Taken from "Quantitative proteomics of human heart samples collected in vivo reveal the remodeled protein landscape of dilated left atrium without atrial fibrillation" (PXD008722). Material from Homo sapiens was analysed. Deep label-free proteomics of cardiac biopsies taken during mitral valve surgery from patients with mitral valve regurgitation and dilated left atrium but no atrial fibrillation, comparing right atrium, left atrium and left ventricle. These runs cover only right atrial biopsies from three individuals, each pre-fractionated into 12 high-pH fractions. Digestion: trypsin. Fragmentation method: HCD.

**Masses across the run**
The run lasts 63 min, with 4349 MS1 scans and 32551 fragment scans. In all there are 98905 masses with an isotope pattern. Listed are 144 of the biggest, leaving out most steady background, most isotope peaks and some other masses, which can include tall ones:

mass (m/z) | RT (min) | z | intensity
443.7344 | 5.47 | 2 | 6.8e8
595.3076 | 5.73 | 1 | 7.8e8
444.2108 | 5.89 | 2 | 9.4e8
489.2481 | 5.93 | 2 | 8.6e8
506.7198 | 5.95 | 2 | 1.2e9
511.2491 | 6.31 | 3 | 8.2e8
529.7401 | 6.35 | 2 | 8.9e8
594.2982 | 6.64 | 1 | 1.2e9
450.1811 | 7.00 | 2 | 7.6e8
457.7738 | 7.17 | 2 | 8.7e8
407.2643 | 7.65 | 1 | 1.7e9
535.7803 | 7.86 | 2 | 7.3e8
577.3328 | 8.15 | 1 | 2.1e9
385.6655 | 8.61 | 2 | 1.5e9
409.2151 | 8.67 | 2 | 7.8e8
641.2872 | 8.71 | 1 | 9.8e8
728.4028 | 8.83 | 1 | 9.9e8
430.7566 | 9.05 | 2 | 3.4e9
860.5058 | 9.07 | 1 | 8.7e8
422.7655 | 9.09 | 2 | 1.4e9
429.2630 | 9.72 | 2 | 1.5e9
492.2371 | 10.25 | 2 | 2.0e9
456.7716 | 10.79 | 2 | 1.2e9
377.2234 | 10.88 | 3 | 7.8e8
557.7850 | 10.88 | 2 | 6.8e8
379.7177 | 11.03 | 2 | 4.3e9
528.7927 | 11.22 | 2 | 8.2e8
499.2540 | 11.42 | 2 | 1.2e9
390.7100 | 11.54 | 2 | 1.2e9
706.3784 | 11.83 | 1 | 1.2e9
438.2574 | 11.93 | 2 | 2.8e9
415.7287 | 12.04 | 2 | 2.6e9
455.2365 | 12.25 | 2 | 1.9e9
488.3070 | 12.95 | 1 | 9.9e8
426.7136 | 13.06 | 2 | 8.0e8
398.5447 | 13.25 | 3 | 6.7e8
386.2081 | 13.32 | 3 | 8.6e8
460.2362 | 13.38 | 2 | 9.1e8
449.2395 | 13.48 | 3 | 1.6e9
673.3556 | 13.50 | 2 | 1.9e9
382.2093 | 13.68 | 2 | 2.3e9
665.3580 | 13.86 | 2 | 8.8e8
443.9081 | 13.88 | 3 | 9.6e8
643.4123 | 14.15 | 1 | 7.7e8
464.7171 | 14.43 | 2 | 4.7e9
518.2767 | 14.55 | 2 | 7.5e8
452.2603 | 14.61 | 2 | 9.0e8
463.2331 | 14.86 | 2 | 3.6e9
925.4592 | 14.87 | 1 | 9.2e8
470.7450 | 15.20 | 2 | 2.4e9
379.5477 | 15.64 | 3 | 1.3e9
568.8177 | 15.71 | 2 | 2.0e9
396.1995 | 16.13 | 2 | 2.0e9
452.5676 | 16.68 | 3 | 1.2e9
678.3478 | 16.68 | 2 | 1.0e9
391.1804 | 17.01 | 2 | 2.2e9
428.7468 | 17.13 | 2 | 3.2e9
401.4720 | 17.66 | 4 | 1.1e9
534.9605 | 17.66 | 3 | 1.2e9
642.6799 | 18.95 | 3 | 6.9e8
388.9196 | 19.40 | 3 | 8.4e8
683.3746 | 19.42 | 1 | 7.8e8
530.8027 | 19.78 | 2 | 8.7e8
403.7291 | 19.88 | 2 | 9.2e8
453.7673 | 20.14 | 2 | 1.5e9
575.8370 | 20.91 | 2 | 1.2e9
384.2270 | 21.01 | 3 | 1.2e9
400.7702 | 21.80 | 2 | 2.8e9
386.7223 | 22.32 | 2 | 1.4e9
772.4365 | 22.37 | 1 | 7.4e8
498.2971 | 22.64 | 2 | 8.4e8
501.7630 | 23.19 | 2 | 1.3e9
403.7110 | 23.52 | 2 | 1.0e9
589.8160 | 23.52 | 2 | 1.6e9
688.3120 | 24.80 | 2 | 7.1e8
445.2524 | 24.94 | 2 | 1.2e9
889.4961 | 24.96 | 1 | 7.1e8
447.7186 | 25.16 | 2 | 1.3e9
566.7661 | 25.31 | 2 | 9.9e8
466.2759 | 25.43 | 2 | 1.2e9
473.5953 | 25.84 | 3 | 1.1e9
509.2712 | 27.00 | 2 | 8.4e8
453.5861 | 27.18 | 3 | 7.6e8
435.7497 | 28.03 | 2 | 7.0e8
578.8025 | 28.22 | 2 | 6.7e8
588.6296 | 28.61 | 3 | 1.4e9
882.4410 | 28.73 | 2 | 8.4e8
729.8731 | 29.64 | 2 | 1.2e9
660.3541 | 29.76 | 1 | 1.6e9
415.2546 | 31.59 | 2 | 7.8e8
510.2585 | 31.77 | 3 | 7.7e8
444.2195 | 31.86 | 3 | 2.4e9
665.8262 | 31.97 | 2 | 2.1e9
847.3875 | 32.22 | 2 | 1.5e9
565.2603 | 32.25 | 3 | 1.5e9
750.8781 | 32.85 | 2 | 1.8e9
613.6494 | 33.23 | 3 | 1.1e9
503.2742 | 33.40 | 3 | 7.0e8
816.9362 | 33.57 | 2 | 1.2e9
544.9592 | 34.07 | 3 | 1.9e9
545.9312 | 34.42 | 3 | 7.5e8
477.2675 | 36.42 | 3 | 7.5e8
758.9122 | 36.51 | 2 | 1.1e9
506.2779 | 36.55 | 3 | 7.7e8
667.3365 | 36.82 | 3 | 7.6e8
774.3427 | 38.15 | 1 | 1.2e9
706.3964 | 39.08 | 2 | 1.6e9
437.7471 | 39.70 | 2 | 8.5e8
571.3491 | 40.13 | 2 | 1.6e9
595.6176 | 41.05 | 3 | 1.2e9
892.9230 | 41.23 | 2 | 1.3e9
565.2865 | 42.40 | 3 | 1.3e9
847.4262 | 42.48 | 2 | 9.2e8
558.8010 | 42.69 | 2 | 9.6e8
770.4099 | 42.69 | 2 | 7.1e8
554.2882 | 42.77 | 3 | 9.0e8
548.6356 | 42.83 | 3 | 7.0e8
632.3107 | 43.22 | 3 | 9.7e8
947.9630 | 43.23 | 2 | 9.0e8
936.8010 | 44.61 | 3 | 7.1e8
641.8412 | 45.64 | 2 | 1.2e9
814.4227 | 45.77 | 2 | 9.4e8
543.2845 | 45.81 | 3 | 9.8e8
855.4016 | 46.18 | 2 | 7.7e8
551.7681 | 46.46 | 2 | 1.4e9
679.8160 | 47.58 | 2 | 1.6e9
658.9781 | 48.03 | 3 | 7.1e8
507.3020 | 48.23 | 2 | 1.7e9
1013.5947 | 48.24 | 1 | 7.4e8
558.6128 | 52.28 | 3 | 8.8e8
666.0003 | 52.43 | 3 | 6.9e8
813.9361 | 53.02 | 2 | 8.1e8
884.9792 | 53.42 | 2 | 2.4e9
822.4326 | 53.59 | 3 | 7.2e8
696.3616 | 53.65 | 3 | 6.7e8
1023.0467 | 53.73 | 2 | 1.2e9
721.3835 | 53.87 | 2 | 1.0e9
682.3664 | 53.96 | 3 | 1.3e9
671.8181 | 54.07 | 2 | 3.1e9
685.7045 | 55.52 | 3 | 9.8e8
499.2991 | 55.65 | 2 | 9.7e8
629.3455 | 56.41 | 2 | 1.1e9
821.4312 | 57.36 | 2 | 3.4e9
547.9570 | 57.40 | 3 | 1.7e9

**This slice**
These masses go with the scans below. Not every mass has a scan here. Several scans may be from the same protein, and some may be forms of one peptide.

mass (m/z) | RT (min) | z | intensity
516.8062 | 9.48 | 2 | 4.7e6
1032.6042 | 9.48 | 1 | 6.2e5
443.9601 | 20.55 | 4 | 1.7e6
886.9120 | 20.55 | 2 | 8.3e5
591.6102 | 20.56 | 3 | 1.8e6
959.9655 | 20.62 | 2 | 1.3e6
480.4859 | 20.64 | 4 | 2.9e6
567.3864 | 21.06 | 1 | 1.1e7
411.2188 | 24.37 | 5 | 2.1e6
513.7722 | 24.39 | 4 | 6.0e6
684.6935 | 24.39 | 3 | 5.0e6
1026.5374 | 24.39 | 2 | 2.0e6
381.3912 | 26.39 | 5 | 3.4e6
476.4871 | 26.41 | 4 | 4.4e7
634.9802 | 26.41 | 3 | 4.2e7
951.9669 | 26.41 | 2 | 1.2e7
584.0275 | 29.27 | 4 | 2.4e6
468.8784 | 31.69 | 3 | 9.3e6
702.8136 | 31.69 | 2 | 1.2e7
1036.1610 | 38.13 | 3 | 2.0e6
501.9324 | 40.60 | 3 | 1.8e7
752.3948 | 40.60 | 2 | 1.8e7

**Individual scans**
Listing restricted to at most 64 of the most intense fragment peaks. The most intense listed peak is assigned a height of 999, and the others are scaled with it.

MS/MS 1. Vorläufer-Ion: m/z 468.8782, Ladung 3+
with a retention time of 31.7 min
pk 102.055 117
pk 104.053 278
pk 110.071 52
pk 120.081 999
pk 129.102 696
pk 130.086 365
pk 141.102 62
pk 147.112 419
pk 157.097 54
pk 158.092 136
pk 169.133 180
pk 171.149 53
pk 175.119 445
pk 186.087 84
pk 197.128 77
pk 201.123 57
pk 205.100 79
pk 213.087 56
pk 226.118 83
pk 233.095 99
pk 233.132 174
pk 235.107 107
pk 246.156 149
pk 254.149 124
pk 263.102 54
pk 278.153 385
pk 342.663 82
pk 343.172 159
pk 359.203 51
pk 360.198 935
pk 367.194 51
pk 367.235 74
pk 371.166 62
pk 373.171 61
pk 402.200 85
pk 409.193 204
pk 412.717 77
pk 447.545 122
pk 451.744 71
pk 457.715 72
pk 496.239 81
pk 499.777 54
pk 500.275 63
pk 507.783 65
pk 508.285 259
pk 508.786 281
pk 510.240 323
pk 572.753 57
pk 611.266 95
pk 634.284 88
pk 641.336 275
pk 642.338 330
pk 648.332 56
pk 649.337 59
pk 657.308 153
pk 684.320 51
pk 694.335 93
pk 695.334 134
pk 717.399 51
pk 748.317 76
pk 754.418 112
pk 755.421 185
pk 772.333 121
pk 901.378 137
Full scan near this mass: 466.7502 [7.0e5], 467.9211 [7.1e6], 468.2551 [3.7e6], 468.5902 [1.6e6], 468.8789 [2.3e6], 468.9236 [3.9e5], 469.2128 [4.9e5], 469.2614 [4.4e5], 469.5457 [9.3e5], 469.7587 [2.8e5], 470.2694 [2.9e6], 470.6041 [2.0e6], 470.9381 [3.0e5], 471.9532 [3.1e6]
Fragment ions:
immonium E: 102.055
immonium M: 104.053
immonium F: 120.081
y1-18: 129.102
y1-17: 130.086
y1: 147.112
b2-64: 197.128
y3^2: 205.100
a2: 233.132
y2: 278.153
int(DKE): 373.171
y3: 409.193
p-64^3: 447.545
y4: 510.240
y9^2: 572.753
y5: 657.308
b6-64: 684.320
b6: 748.317
y6: 772.333
y7: 901.378
Proposed sequence: M[+15.9949]LDKEDFTMMK
Certainty: 99%
Source protein: Glycogen [starch] synthase, muscle (GYS1, P13807)

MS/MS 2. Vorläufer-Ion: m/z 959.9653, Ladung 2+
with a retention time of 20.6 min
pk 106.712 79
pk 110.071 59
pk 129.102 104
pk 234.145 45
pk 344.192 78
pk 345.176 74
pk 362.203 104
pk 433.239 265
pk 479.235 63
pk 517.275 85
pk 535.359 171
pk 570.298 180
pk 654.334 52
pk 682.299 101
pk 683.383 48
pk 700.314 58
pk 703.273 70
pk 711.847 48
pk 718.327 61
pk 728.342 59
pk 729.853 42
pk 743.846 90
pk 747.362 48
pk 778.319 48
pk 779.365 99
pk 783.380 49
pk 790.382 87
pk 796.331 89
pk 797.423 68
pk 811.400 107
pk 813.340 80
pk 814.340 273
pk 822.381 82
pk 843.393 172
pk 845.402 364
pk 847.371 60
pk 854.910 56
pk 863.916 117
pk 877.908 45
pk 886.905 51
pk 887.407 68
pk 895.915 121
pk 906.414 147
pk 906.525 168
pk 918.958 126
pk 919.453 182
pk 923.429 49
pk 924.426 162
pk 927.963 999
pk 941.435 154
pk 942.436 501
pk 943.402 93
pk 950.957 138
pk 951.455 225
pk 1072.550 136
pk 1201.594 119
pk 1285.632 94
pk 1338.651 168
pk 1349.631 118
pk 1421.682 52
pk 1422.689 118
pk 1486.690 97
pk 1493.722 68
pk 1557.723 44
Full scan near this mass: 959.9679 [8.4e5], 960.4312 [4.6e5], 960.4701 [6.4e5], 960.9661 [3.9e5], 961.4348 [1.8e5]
Fragment ions:
immonium H: 110.071
y1-18: 129.102
y2: 234.145
y3-18: 344.192
y3-17: 345.176
y3: 362.203
y4: 433.239
b5-64: 517.275
y5: 570.298
b6-64: 654.334
y6: 683.383
b6: 718.327
b12^2: 743.846
b13^2: 779.365
b7-64: 783.380
y14-64^2: 790.382
y7: 797.423
y14^2: 822.381
b14^2: 843.393
b7: 847.371
y15-64^2: 863.916
b15-18^2: 877.908
b15^2: 886.905
y15-17^2: 887.407
y15^2: 895.915
p-64^2: 927.963
p-18^2: 950.957
p-17^2: 951.455
y9: 1072.550
y10: 1201.594
b11-64: 1285.632
y11: 1338.651
b11: 1349.631
y12-64: 1421.682
b12-64: 1422.689
b12: 1486.690
b13-64: 1493.722
b13: 1557.723
Proposed sequence: KFSAM[+15.9949]HEFQNLHAQSK
Certainty: 99%
Source protein: Glycogen [starch] synthase, muscle (GYS1, P13807)

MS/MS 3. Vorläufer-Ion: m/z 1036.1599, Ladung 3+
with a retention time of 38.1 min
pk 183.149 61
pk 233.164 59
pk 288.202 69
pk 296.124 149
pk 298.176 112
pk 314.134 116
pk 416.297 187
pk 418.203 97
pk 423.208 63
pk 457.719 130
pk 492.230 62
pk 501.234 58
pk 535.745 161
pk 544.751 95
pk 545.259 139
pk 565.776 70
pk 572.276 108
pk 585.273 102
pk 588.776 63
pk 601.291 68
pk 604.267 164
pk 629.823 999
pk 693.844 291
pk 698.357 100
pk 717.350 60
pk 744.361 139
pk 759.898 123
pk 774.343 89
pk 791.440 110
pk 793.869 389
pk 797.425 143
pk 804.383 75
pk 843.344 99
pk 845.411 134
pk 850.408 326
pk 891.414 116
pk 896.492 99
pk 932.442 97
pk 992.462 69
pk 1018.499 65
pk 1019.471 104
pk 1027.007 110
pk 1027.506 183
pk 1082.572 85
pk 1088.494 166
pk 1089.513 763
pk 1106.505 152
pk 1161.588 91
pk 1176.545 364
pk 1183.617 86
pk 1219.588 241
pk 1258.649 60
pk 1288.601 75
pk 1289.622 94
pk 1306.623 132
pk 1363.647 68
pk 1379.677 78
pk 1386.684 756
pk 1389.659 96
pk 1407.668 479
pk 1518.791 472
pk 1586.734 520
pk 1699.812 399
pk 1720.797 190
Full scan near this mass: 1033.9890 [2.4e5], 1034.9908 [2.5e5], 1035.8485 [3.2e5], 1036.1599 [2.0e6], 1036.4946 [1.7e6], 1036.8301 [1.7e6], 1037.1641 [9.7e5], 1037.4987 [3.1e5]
Fragment ions:
int(PSE-18): 296.124
int(PLS): 298.176
int(PSE): 314.134
y3: 418.203
b8^2: 423.208
b9-18^2: 457.719
b10-18^2: 501.234
b11-18^2: 544.751
y10^2: 545.259
b5: 572.276
y11^2: 588.776
b12-18^2: 601.291
y5: 604.267
y13^2: 693.844
y6: 717.350
b7: 744.361
y7: 804.383
b8: 845.411
y16^2: 850.408
y8: 891.414
b9: 932.442
y9: 992.462
b10: 1019.471
b11-18: 1088.494
y10: 1089.513
b11: 1106.505
y11: 1176.545
b12: 1219.588
b13-18: 1288.601
y12: 1289.622
b13: 1306.623
a14: 1379.677
y13: 1386.684
b14-18: 1389.659
b14: 1407.668
y16: 1699.812
b17: 1720.797
Proposed sequence: RNSVDTATSSSLSTPSEPLSPTSSLGEERN
Certainty: 99%
Source protein: Glycogen [starch] synthase, muscle (GYS1, P13807)

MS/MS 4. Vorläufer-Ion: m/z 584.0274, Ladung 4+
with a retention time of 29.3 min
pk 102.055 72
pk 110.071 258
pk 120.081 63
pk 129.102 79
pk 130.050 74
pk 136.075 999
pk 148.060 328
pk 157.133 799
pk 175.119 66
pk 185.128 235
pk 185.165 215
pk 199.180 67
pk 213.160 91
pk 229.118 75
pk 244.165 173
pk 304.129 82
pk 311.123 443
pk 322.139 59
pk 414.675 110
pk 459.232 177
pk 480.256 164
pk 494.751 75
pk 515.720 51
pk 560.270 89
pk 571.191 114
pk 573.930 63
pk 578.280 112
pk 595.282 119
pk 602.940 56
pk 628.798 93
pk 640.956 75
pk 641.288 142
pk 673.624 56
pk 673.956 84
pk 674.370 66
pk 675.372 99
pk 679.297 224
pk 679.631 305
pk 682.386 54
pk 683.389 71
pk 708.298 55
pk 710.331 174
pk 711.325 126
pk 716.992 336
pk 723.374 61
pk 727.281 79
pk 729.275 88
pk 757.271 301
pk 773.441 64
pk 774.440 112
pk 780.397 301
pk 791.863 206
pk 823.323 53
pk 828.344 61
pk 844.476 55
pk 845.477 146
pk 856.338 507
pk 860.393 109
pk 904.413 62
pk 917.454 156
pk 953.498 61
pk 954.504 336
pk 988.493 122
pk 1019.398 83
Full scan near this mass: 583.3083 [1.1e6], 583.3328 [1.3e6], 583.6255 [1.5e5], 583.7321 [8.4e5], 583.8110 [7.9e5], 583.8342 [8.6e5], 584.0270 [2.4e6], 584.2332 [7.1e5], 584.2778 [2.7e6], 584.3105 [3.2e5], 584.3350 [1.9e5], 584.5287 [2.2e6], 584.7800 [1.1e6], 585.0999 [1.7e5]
Fragment ions:
immonium H: 110.071
immonium F: 120.081
immonium Y: 136.075
a2: 157.133
y1: 175.119
b2: 185.128
int(LN[+0.9840]): 229.118
y8^2: 459.232
y4: 480.256
y9^2: 494.751
y10^2: 560.270
y14^3: 573.930
y5: 595.282
y15^3: 602.940
y11^2: 628.798
y16^3: 640.956
y16^3 iso1: 641.288
y17^3: 679.297
y17^3 iso1: 679.631
y12^2: 710.331
y18^3: 716.992
y6: 723.374
y7: 780.397
y13^2: 791.863
y14^2: 860.393
y8: 917.454
y9: 988.493
Proposed sequence: ALLN[+0.9840]NSHYYHMAHGKDFASR
Certainty: 50%
Other possibilities: ALLNN[+0.9840]SHYYHMAHGKDFASR 45%
These differ only in where the modification sits.
Source protein: Dihydrolipoyl dehydrogenase, mitochondrial (DLD, P09622)

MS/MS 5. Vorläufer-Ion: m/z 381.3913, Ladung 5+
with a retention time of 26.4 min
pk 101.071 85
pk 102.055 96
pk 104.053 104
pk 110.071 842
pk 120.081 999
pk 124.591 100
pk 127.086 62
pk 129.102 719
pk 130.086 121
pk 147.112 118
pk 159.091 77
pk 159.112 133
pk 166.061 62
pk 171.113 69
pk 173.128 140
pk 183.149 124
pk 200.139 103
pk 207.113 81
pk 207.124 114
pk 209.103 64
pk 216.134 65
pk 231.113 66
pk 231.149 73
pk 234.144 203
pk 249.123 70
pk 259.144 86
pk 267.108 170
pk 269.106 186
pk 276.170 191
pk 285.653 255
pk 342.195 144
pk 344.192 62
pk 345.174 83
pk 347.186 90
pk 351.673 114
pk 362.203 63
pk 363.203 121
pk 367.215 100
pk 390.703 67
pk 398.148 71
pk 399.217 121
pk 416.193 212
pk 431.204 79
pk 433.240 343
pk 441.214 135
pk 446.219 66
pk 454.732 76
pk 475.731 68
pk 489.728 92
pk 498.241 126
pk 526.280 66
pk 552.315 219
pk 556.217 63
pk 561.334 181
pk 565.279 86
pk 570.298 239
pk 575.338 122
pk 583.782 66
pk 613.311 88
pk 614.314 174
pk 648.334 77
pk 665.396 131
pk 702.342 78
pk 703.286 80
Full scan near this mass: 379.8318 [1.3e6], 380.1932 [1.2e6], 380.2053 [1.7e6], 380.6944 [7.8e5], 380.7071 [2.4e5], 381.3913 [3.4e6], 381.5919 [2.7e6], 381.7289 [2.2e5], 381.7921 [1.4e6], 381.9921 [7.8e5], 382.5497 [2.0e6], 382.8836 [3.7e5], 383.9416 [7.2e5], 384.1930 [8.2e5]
Compared with scan 2, the neutral mass is about 16.00 Da lighter. Recurring here: scan 2's y2, y3, y4 and y5. Moved by the same mass: that scan's b6 to 702.342.
Fragment ions:
immonium Q: 101.071
immonium E: 102.055
immonium M: 104.053
immonium H: 110.071
immonium F: 120.081
y1-18: 129.102
y1-17: 130.086
y1: 147.112
int(HA): 209.103
y2-18: 216.134
y2: 234.144
b2-17: 259.144
int(HE): 267.108
int(MH): 269.106
b2: 276.170
y5^2: 285.653
y6^2: 342.195
y3-18: 344.192
y3-17: 345.174
b6^2: 351.673
y3: 362.203
b3: 363.203
y7-17^2: 390.703
int(MHE): 398.148
y7^2: 399.217
b7^2: 416.193
y4: 433.240
y8-17^2: 454.732
b8^2: 489.728
b5: 565.279
y5: 570.298
b6: 702.342
Proposed sequence: KFSAMHEFQNLHAQSK
Certainty: 99%
Source protein: Glycogen [starch] synthase, muscle (GYS1, P13807)

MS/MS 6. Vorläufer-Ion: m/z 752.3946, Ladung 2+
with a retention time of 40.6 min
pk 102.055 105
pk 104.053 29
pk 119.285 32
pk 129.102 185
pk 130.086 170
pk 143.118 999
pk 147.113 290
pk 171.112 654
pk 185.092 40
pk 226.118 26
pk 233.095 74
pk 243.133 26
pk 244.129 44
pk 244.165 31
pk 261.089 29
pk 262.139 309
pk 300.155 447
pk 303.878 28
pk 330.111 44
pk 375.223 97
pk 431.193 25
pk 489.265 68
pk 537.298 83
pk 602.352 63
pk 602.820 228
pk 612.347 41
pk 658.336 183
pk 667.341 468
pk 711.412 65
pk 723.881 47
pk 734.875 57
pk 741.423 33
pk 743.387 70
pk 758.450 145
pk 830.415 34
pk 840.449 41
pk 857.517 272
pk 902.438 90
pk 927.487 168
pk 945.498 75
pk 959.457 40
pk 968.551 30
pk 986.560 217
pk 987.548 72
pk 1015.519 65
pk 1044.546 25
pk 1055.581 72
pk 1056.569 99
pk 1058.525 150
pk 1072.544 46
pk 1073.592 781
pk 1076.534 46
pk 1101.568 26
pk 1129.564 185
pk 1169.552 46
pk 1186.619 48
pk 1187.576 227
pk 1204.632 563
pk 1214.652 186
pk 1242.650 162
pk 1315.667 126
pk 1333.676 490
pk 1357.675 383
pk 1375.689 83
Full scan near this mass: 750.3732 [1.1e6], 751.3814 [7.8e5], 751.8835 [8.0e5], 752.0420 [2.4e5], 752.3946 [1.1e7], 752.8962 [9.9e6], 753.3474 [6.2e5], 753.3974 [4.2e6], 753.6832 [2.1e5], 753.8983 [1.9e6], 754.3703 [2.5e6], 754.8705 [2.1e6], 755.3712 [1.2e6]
Fragment ions:
immonium E: 102.055
immonium M: 104.053
y1-18: 129.102
y1-17: 130.086
a2: 143.118
y1: 147.113
b2: 171.112
int(EM-28): 233.095
int(IE): 243.133
y2-18: 244.129
int(EM): 261.089
y2: 262.139
b3: 300.155
y3: 375.223
b4: 431.193
y4: 489.265
y9^2: 537.298
y5: 602.352
y10^2: 602.820
y11-18^2: 658.336
y11^2: 667.341
y12^2: 723.881
y6-17: 741.423
p-18^2: 743.387
y6: 758.450
y7: 857.517
b8: 902.438
y8-18: 968.551
y8: 986.560
b9: 1015.519
y9-18: 1055.581
y9-17: 1056.569
y9: 1073.592
a10: 1101.568
b10: 1129.564
y10-18: 1186.619
y10: 1204.632
a11: 1214.652
b11: 1242.650
y11-18: 1315.667
y11: 1333.676
b12: 1357.675
Proposed sequence: GIEMSEVRLNLDK
Certainty: 99%
Source protein: Dihydrolipoyl dehydrogenase, mitochondrial (DLD, P09622)

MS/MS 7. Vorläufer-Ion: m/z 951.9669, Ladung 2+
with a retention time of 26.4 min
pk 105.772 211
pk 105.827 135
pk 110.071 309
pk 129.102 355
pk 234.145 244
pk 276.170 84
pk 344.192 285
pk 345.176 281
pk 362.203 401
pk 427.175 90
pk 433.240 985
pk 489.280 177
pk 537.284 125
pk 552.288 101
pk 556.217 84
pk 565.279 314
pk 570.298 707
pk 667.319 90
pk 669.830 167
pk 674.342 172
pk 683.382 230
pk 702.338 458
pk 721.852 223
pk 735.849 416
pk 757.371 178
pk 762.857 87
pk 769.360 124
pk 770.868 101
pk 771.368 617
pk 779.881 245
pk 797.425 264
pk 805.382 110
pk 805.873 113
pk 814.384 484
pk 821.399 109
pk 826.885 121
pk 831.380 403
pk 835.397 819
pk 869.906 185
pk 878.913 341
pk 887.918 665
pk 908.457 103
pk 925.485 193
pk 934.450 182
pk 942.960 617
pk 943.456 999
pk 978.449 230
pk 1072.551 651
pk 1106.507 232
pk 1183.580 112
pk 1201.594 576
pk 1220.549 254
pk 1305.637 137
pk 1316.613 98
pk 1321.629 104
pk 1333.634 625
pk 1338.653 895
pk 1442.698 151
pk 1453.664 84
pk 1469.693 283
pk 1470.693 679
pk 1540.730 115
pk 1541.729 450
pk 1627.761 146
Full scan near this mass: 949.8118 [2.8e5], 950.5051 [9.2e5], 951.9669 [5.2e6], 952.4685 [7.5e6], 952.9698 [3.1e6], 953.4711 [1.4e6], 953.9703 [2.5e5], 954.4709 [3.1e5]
The same neutral mass as scan 5, at another charge and at about the same time. Shared peaks include scan 5's b2, b5, b6, y2, y3, y4 and y5.
Fragment ions:
immonium H: 110.071
y1-18: 129.102
y2: 234.145
b2: 276.170
y3-18: 344.192
y3-17: 345.176
y3: 362.203
int(SAMH): 427.175
y4: 433.240
a5: 537.284
y5-18: 552.288
b5: 565.279
y5: 570.298
b11^2: 667.319
y11^2: 669.830
a6: 674.342
y6: 683.382
b6: 702.338
b12^2: 735.849
b13-17^2: 762.857
y13^2: 770.868
b13^2: 771.368
y7: 797.425
y14-18^2: 805.382
y14-17^2: 805.873
y14^2: 814.384
b14-17^2: 826.885
b7: 831.380
b14^2: 835.397
b15-18^2: 869.906
b15^2: 878.913
y15^2: 887.918
y8-17: 908.457
y8: 925.485
p-18^2: 942.960
p-17^2: 943.456
b8: 978.449
y9: 1072.551
b9: 1106.507
y10-18: 1183.580
y10: 1201.594
b10: 1220.549
a11: 1305.637
b11-17: 1316.613
y11-17: 1321.629
b11: 1333.634
y11: 1338.653
a12: 1442.698
b12-17: 1453.664
y12: 1469.693
b12: 1470.693
y13: 1540.730
b13: 1541.729
y14: 1627.761
Proposed sequence: KFSAMHEFQNLHAQSK
Certainty: 99%
Source protein: Glycogen [starch] synthase, muscle (GYS1, P13807)

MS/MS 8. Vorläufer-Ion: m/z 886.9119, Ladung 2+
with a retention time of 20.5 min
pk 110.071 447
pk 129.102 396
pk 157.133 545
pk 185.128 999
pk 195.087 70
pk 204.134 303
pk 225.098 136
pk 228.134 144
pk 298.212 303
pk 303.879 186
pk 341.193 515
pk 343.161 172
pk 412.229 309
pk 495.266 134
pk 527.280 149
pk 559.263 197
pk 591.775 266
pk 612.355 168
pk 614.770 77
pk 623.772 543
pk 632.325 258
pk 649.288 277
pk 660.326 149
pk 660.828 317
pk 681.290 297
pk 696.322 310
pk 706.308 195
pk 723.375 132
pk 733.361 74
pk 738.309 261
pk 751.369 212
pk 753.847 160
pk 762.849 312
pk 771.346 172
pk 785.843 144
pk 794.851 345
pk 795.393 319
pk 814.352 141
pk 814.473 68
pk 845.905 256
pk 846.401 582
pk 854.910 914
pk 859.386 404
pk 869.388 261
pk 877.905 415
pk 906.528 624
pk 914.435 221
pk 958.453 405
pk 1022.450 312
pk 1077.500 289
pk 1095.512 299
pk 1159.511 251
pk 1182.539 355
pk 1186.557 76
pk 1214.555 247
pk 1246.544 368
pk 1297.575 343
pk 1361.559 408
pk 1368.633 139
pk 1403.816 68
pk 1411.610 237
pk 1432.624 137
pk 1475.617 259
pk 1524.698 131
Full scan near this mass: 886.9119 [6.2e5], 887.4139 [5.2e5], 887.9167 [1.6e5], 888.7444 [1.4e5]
Fragment ions:
immonium H: 110.071
y1-18: 129.102
a2: 157.133
b2: 185.128
int(HG): 195.087
y2: 204.134
int(SH): 225.098
int(LN): 228.134
b3: 298.212
y3: 341.193
int(LNN[+0.9840]): 343.161
y4: 412.229
y5-64: 495.266
b5: 527.280
y5: 559.263
y10-64^2: 591.775
y10-18^2: 614.770
y10^2: 623.772
y6-64: 632.325
y6: 696.322
y12-64^2: 706.308
a7: 723.375
b7-18: 733.361
y12^2: 738.309
b7: 751.369
y13-64^2: 762.849
y13-18^2: 785.843
y13^2: 794.851
y7-64: 795.393
p-64^2: 854.910
y7: 859.386
p-18^2: 877.905
b8: 914.435
y8-64: 958.453
y8: 1022.450
b9: 1077.500
y9-64: 1095.512
y9: 1159.511
y10-64: 1182.539
a10: 1186.557
b10: 1214.555
y10: 1246.544
y11-64: 1297.575
y11: 1361.559
b12-64: 1368.633
y12-64: 1411.610
b12: 1432.624
y12: 1475.617
y13-64: 1524.698
Proposed sequence: ALLNN[+0.9840]SHYYHM[+15.9949]AHGK
Certainty: 99%
Source protein: Dihydrolipoyl dehydrogenase, mitochondrial (DLD, P09622)

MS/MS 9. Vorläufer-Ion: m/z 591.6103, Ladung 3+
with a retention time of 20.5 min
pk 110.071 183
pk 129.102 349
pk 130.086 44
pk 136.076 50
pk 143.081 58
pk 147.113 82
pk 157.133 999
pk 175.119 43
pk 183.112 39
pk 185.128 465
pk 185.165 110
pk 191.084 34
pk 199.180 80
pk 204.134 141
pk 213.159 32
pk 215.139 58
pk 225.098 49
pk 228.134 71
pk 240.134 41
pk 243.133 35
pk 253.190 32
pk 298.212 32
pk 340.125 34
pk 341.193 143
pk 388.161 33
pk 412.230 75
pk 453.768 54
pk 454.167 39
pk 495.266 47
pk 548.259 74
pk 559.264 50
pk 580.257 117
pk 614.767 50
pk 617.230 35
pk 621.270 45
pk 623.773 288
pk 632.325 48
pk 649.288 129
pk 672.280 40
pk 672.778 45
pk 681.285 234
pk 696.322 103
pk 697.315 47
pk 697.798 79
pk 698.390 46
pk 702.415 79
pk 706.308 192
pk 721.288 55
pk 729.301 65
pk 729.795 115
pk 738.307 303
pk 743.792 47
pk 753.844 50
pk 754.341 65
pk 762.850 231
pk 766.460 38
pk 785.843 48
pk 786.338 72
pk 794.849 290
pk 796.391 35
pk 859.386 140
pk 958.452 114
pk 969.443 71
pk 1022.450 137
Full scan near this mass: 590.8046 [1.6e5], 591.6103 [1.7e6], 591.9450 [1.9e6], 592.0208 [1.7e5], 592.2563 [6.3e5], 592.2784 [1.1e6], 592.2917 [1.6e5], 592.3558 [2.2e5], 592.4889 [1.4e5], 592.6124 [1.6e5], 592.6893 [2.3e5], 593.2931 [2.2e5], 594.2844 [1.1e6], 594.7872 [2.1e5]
The same neutral mass as scan 8, in a different charge state and at about the same time. The peaks in common include scan 8's y4, y5, y6, y7, y8, y10^2, y12^2 and y13^2.
Fragment ions:
immonium H: 110.071
y1-18: 129.102
y1-17: 130.086
immonium Y: 136.076
y1: 147.113
a2: 157.133
b2: 185.128
y2: 204.134
int(SH): 225.098
int(LN): 228.134
b3: 298.212
int(N[+0.9840]SH): 340.125
y3: 341.193
int(SHY): 388.161
y4: 412.230
int(NN[+0.9840]SH): 454.167
y5-64: 495.266
y9-64^2: 548.259
y5: 559.264
y9^2: 580.257
y10-18^2: 614.767
y10^2: 623.773
y6-64: 632.325
y11-64^2: 649.288
y11-18^2: 672.280
y11-18^2 iso1: 672.778
y11^2: 681.285
y6: 696.322
y12-64^2: 706.308
y12-18^2: 729.301
y12-17^2: 729.795
y12^2: 738.307
y13-64^2: 762.850
y13-18^2: 785.843
y13-17^2: 786.338
y13^2: 794.849
y7: 859.386
y8-64: 958.452
y8: 1022.450
Proposed sequence: ALLNN[+0.9840]SHYYHM[+15.9949]AHGK
Certainty: 95%
Source protein: Dihydrolipoyl dehydrogenase, mitochondrial (DLD, P09622)

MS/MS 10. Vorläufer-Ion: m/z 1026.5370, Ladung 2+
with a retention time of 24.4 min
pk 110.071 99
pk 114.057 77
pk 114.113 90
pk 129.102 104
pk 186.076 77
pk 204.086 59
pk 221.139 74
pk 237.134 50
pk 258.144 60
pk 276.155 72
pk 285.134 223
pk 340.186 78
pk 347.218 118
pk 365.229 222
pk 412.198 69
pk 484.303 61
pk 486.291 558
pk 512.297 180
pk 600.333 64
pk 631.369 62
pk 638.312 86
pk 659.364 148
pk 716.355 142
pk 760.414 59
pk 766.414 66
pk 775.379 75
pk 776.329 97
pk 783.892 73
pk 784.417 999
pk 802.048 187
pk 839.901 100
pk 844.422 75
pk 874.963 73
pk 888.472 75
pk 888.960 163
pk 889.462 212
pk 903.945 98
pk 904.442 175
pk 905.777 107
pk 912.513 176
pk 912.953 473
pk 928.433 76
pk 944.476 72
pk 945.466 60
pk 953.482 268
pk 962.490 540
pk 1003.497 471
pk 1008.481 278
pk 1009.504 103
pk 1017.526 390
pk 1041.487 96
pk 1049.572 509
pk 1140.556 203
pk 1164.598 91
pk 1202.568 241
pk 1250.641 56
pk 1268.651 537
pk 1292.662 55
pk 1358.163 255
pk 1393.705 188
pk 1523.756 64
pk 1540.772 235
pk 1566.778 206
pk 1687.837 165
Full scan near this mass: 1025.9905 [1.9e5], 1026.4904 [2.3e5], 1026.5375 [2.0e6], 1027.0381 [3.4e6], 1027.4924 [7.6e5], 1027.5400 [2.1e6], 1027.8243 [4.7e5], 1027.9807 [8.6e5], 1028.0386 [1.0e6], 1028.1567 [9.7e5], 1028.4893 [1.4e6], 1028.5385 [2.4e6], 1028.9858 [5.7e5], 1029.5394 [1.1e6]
Fragment ions:
immonium H: 110.071
y1-18: 129.102
int(VH): 237.134
y2-18: 258.144
y2: 276.155
int(HF): 285.134
int(PLE): 340.186
b3-18: 347.218
b3: 365.229
a4: 484.303
y4: 486.291
b4: 512.297
y5: 600.333
a5: 631.369
y11-17^2: 638.312
b5: 659.364
b6: 760.414
y7-18: 766.414
b13-17^2: 775.379
b13^2: 783.892
y7: 784.417
y14^2: 844.422
b7: 888.472
b15^2: 888.960
b15^2 iso1: 889.462
y15-18^2: 903.945
y15-17^2: 904.442
y8: 912.513
y15^2: 912.953
b16-18^2: 944.476
b16^2: 953.482
y16^2: 962.490
b8: 1003.497
p-18^2: 1017.526
y9: 1049.572
b9: 1140.556
y10: 1164.598
b10-18: 1250.641
b10: 1268.651
y11: 1292.662
y12: 1393.705
y13-17: 1523.756
y13: 1540.772
b13: 1566.778
y14: 1687.837
Proposed sequence: KVHFFTQDHKPSNPLEK
Certainty: 99%
Source protein: Protein phosphatase 1A (PPM1A, P35813)

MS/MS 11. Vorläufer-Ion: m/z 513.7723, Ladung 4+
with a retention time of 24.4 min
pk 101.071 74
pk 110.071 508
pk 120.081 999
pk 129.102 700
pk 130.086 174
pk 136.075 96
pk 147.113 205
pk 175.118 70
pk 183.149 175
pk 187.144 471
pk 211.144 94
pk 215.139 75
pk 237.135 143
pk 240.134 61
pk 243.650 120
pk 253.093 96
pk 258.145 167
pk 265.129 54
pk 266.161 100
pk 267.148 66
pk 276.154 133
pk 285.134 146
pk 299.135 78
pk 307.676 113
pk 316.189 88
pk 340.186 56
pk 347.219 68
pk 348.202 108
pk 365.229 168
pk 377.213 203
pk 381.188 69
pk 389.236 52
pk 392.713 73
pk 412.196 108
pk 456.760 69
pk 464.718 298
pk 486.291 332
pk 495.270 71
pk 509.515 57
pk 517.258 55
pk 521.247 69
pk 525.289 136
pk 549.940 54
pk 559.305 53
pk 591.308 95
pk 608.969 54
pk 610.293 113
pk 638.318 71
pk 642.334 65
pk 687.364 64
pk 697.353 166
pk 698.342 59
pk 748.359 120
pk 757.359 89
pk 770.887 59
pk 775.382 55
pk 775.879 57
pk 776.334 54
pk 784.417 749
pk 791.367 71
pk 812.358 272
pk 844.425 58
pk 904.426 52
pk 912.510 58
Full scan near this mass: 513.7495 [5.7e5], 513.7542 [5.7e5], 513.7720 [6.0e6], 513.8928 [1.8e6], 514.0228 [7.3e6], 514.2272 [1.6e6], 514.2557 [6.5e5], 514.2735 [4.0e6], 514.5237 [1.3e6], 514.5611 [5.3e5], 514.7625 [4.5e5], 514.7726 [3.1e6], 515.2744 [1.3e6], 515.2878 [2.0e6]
Same neutral mass as scan 10, in a different charge state and at about the same time. Shared peaks include scan 10's b3, y2, y4, y7, y8 and y14^2.
Fragment ions:
immonium Q: 101.071
immonium H: 110.071
immonium F: 120.081
y1-18: 129.102
y1-17: 130.086
y1: 147.113
b2-17: 211.144
int(VH): 237.135
y4^2: 243.650
int(DH): 253.093
y2-18: 258.145
int(HK): 266.161
y2: 276.154
int(HF): 285.134
int(PSN): 299.135
int(PLE): 340.186
b3-18: 347.219
b3-17: 348.202
b3: 365.229
int(DHK): 381.188
y3: 389.236
y7^2: 392.713
y8^2: 456.760
y4: 486.291
b4-17: 495.270
p-17^4: 509.515
y9^2: 525.289
y15^3: 608.969
y11-17^2: 638.318
b5-17: 642.334
y6: 687.364
y12^2: 697.353
y13^2: 770.887
b13-17^2: 775.382
b13-17^2 iso1: 775.879
y7: 784.417
y14^2: 844.425
y8: 912.510
Proposed sequence: KVHFFTQDHKPSNPLEK
Certainty: 99%
Source protein: Protein phosphatase 1A (PPM1A, P35813)

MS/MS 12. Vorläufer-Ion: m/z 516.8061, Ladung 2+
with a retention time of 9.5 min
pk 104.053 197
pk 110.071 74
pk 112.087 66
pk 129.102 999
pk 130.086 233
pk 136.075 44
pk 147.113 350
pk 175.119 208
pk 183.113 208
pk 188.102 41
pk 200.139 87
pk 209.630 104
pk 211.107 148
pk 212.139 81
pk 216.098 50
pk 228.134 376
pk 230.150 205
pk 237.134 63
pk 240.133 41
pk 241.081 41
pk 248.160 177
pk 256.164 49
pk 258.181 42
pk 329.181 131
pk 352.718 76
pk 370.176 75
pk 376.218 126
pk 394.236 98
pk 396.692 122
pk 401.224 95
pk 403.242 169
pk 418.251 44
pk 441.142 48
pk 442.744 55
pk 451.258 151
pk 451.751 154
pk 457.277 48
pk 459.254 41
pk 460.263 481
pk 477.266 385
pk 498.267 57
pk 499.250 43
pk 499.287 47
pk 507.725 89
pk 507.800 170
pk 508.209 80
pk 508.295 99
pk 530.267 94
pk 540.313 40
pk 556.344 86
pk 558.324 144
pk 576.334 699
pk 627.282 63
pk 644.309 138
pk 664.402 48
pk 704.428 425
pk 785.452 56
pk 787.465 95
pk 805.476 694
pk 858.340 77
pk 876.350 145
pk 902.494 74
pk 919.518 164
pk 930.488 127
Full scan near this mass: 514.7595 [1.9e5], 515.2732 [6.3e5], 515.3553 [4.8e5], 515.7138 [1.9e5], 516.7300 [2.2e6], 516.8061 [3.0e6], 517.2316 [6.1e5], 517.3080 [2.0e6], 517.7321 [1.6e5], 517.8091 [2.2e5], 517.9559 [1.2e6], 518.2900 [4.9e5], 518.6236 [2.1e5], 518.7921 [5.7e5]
Fragment ions:
y1-18: 129.102
y1-17: 130.086
y1: 147.113
int(NT-28): 188.102
a2: 200.139
b2-17: 211.107
int(NT): 216.098
b2: 228.134
y2-18: 230.150
y2: 248.160
b3: 329.181
y7^2: 352.718
y4: 376.218
y8-18^2: 394.236
y8^2: 403.242
y9-18^2: 451.258
y9-17^2: 451.751
b4: 457.277
y5-18: 459.254
y9^2: 460.263
y5: 477.266
p-18^2: 507.800
p-17^2: 508.295
b5: 556.344
y6-18: 558.324
y6: 576.334
y7: 704.428
b8: 785.452
y8-18: 787.465
y8: 805.476
y9-17: 902.494
y9: 919.518
Proposed sequence: LNTKVTGATK
Certainty: 99%
Source protein: Dihydrolipoyl dehydrogenase, mitochondrial (DLD, P09622)

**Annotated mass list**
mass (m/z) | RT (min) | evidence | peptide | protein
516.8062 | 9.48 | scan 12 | LNTKVTGATK | DLD
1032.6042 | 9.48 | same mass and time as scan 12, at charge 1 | LNTKVTGATK | DLD
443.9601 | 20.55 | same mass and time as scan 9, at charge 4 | ALLNN[+0.9840]SHYYHM[+15.9949]AHGK | DLD
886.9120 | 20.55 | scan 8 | ALLNN[+0.9840]SHYYHM[+15.9949]AHGK | DLD
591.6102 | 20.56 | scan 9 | ALLNN[+0.9840]SHYYHM[+15.9949]AHGK | DLD
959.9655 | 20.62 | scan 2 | KFSAM[+15.9949]HEFQNLHAQSK | GYS1
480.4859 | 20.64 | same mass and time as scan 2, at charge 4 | KFSAM[+15.9949]HEFQNLHAQSK | GYS1
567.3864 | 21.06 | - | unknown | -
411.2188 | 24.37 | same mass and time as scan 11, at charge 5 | KVHFFTQDHKPSNPLEK | PPM1A
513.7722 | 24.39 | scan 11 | KVHFFTQDHKPSNPLEK | PPM1A
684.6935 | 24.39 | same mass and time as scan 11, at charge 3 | KVHFFTQDHKPSNPLEK | PPM1A
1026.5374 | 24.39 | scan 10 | KVHFFTQDHKPSNPLEK | PPM1A
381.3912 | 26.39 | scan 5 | KFSAMHEFQNLHAQSK | GYS1
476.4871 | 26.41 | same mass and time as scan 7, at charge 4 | KFSAMHEFQNLHAQSK | GYS1
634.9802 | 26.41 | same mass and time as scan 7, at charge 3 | KFSAMHEFQNLHAQSK | GYS1
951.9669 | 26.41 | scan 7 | KFSAMHEFQNLHAQSK | GYS1
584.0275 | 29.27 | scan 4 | ALLN[+0.9840]NSHYYHMAHGKDFASR (site uncertain) | DLD
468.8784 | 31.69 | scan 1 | M[+15.9949]LDKEDFTMMK | GYS1
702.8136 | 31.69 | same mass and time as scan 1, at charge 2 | M[+15.9949]LDKEDFTMMK | GYS1
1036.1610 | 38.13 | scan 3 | RNSVDTATSSSLSTPSEPLSPTSSLGEERN | GYS1
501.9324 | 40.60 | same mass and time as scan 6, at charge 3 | GIEMSEVRLNLDK | DLD
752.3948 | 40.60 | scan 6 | GIEMSEVRLNLDK | DLD

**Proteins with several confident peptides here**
- Scans 1, 2, 3, 5 and 7: 3 peptides of Glycogen [starch] synthase, muscle (GYS1, P13807). These scans cover residues 286-301, 419-429 and 708-737 of its 737 residues.
- Scans 4, 6, 8, 9 and 12: 4 peptides of Dihydrolipoyl dehydrogenase, mitochondrial (DLD, P09622). These scans cover residues 90-122 and 274-283 of its 509 residues.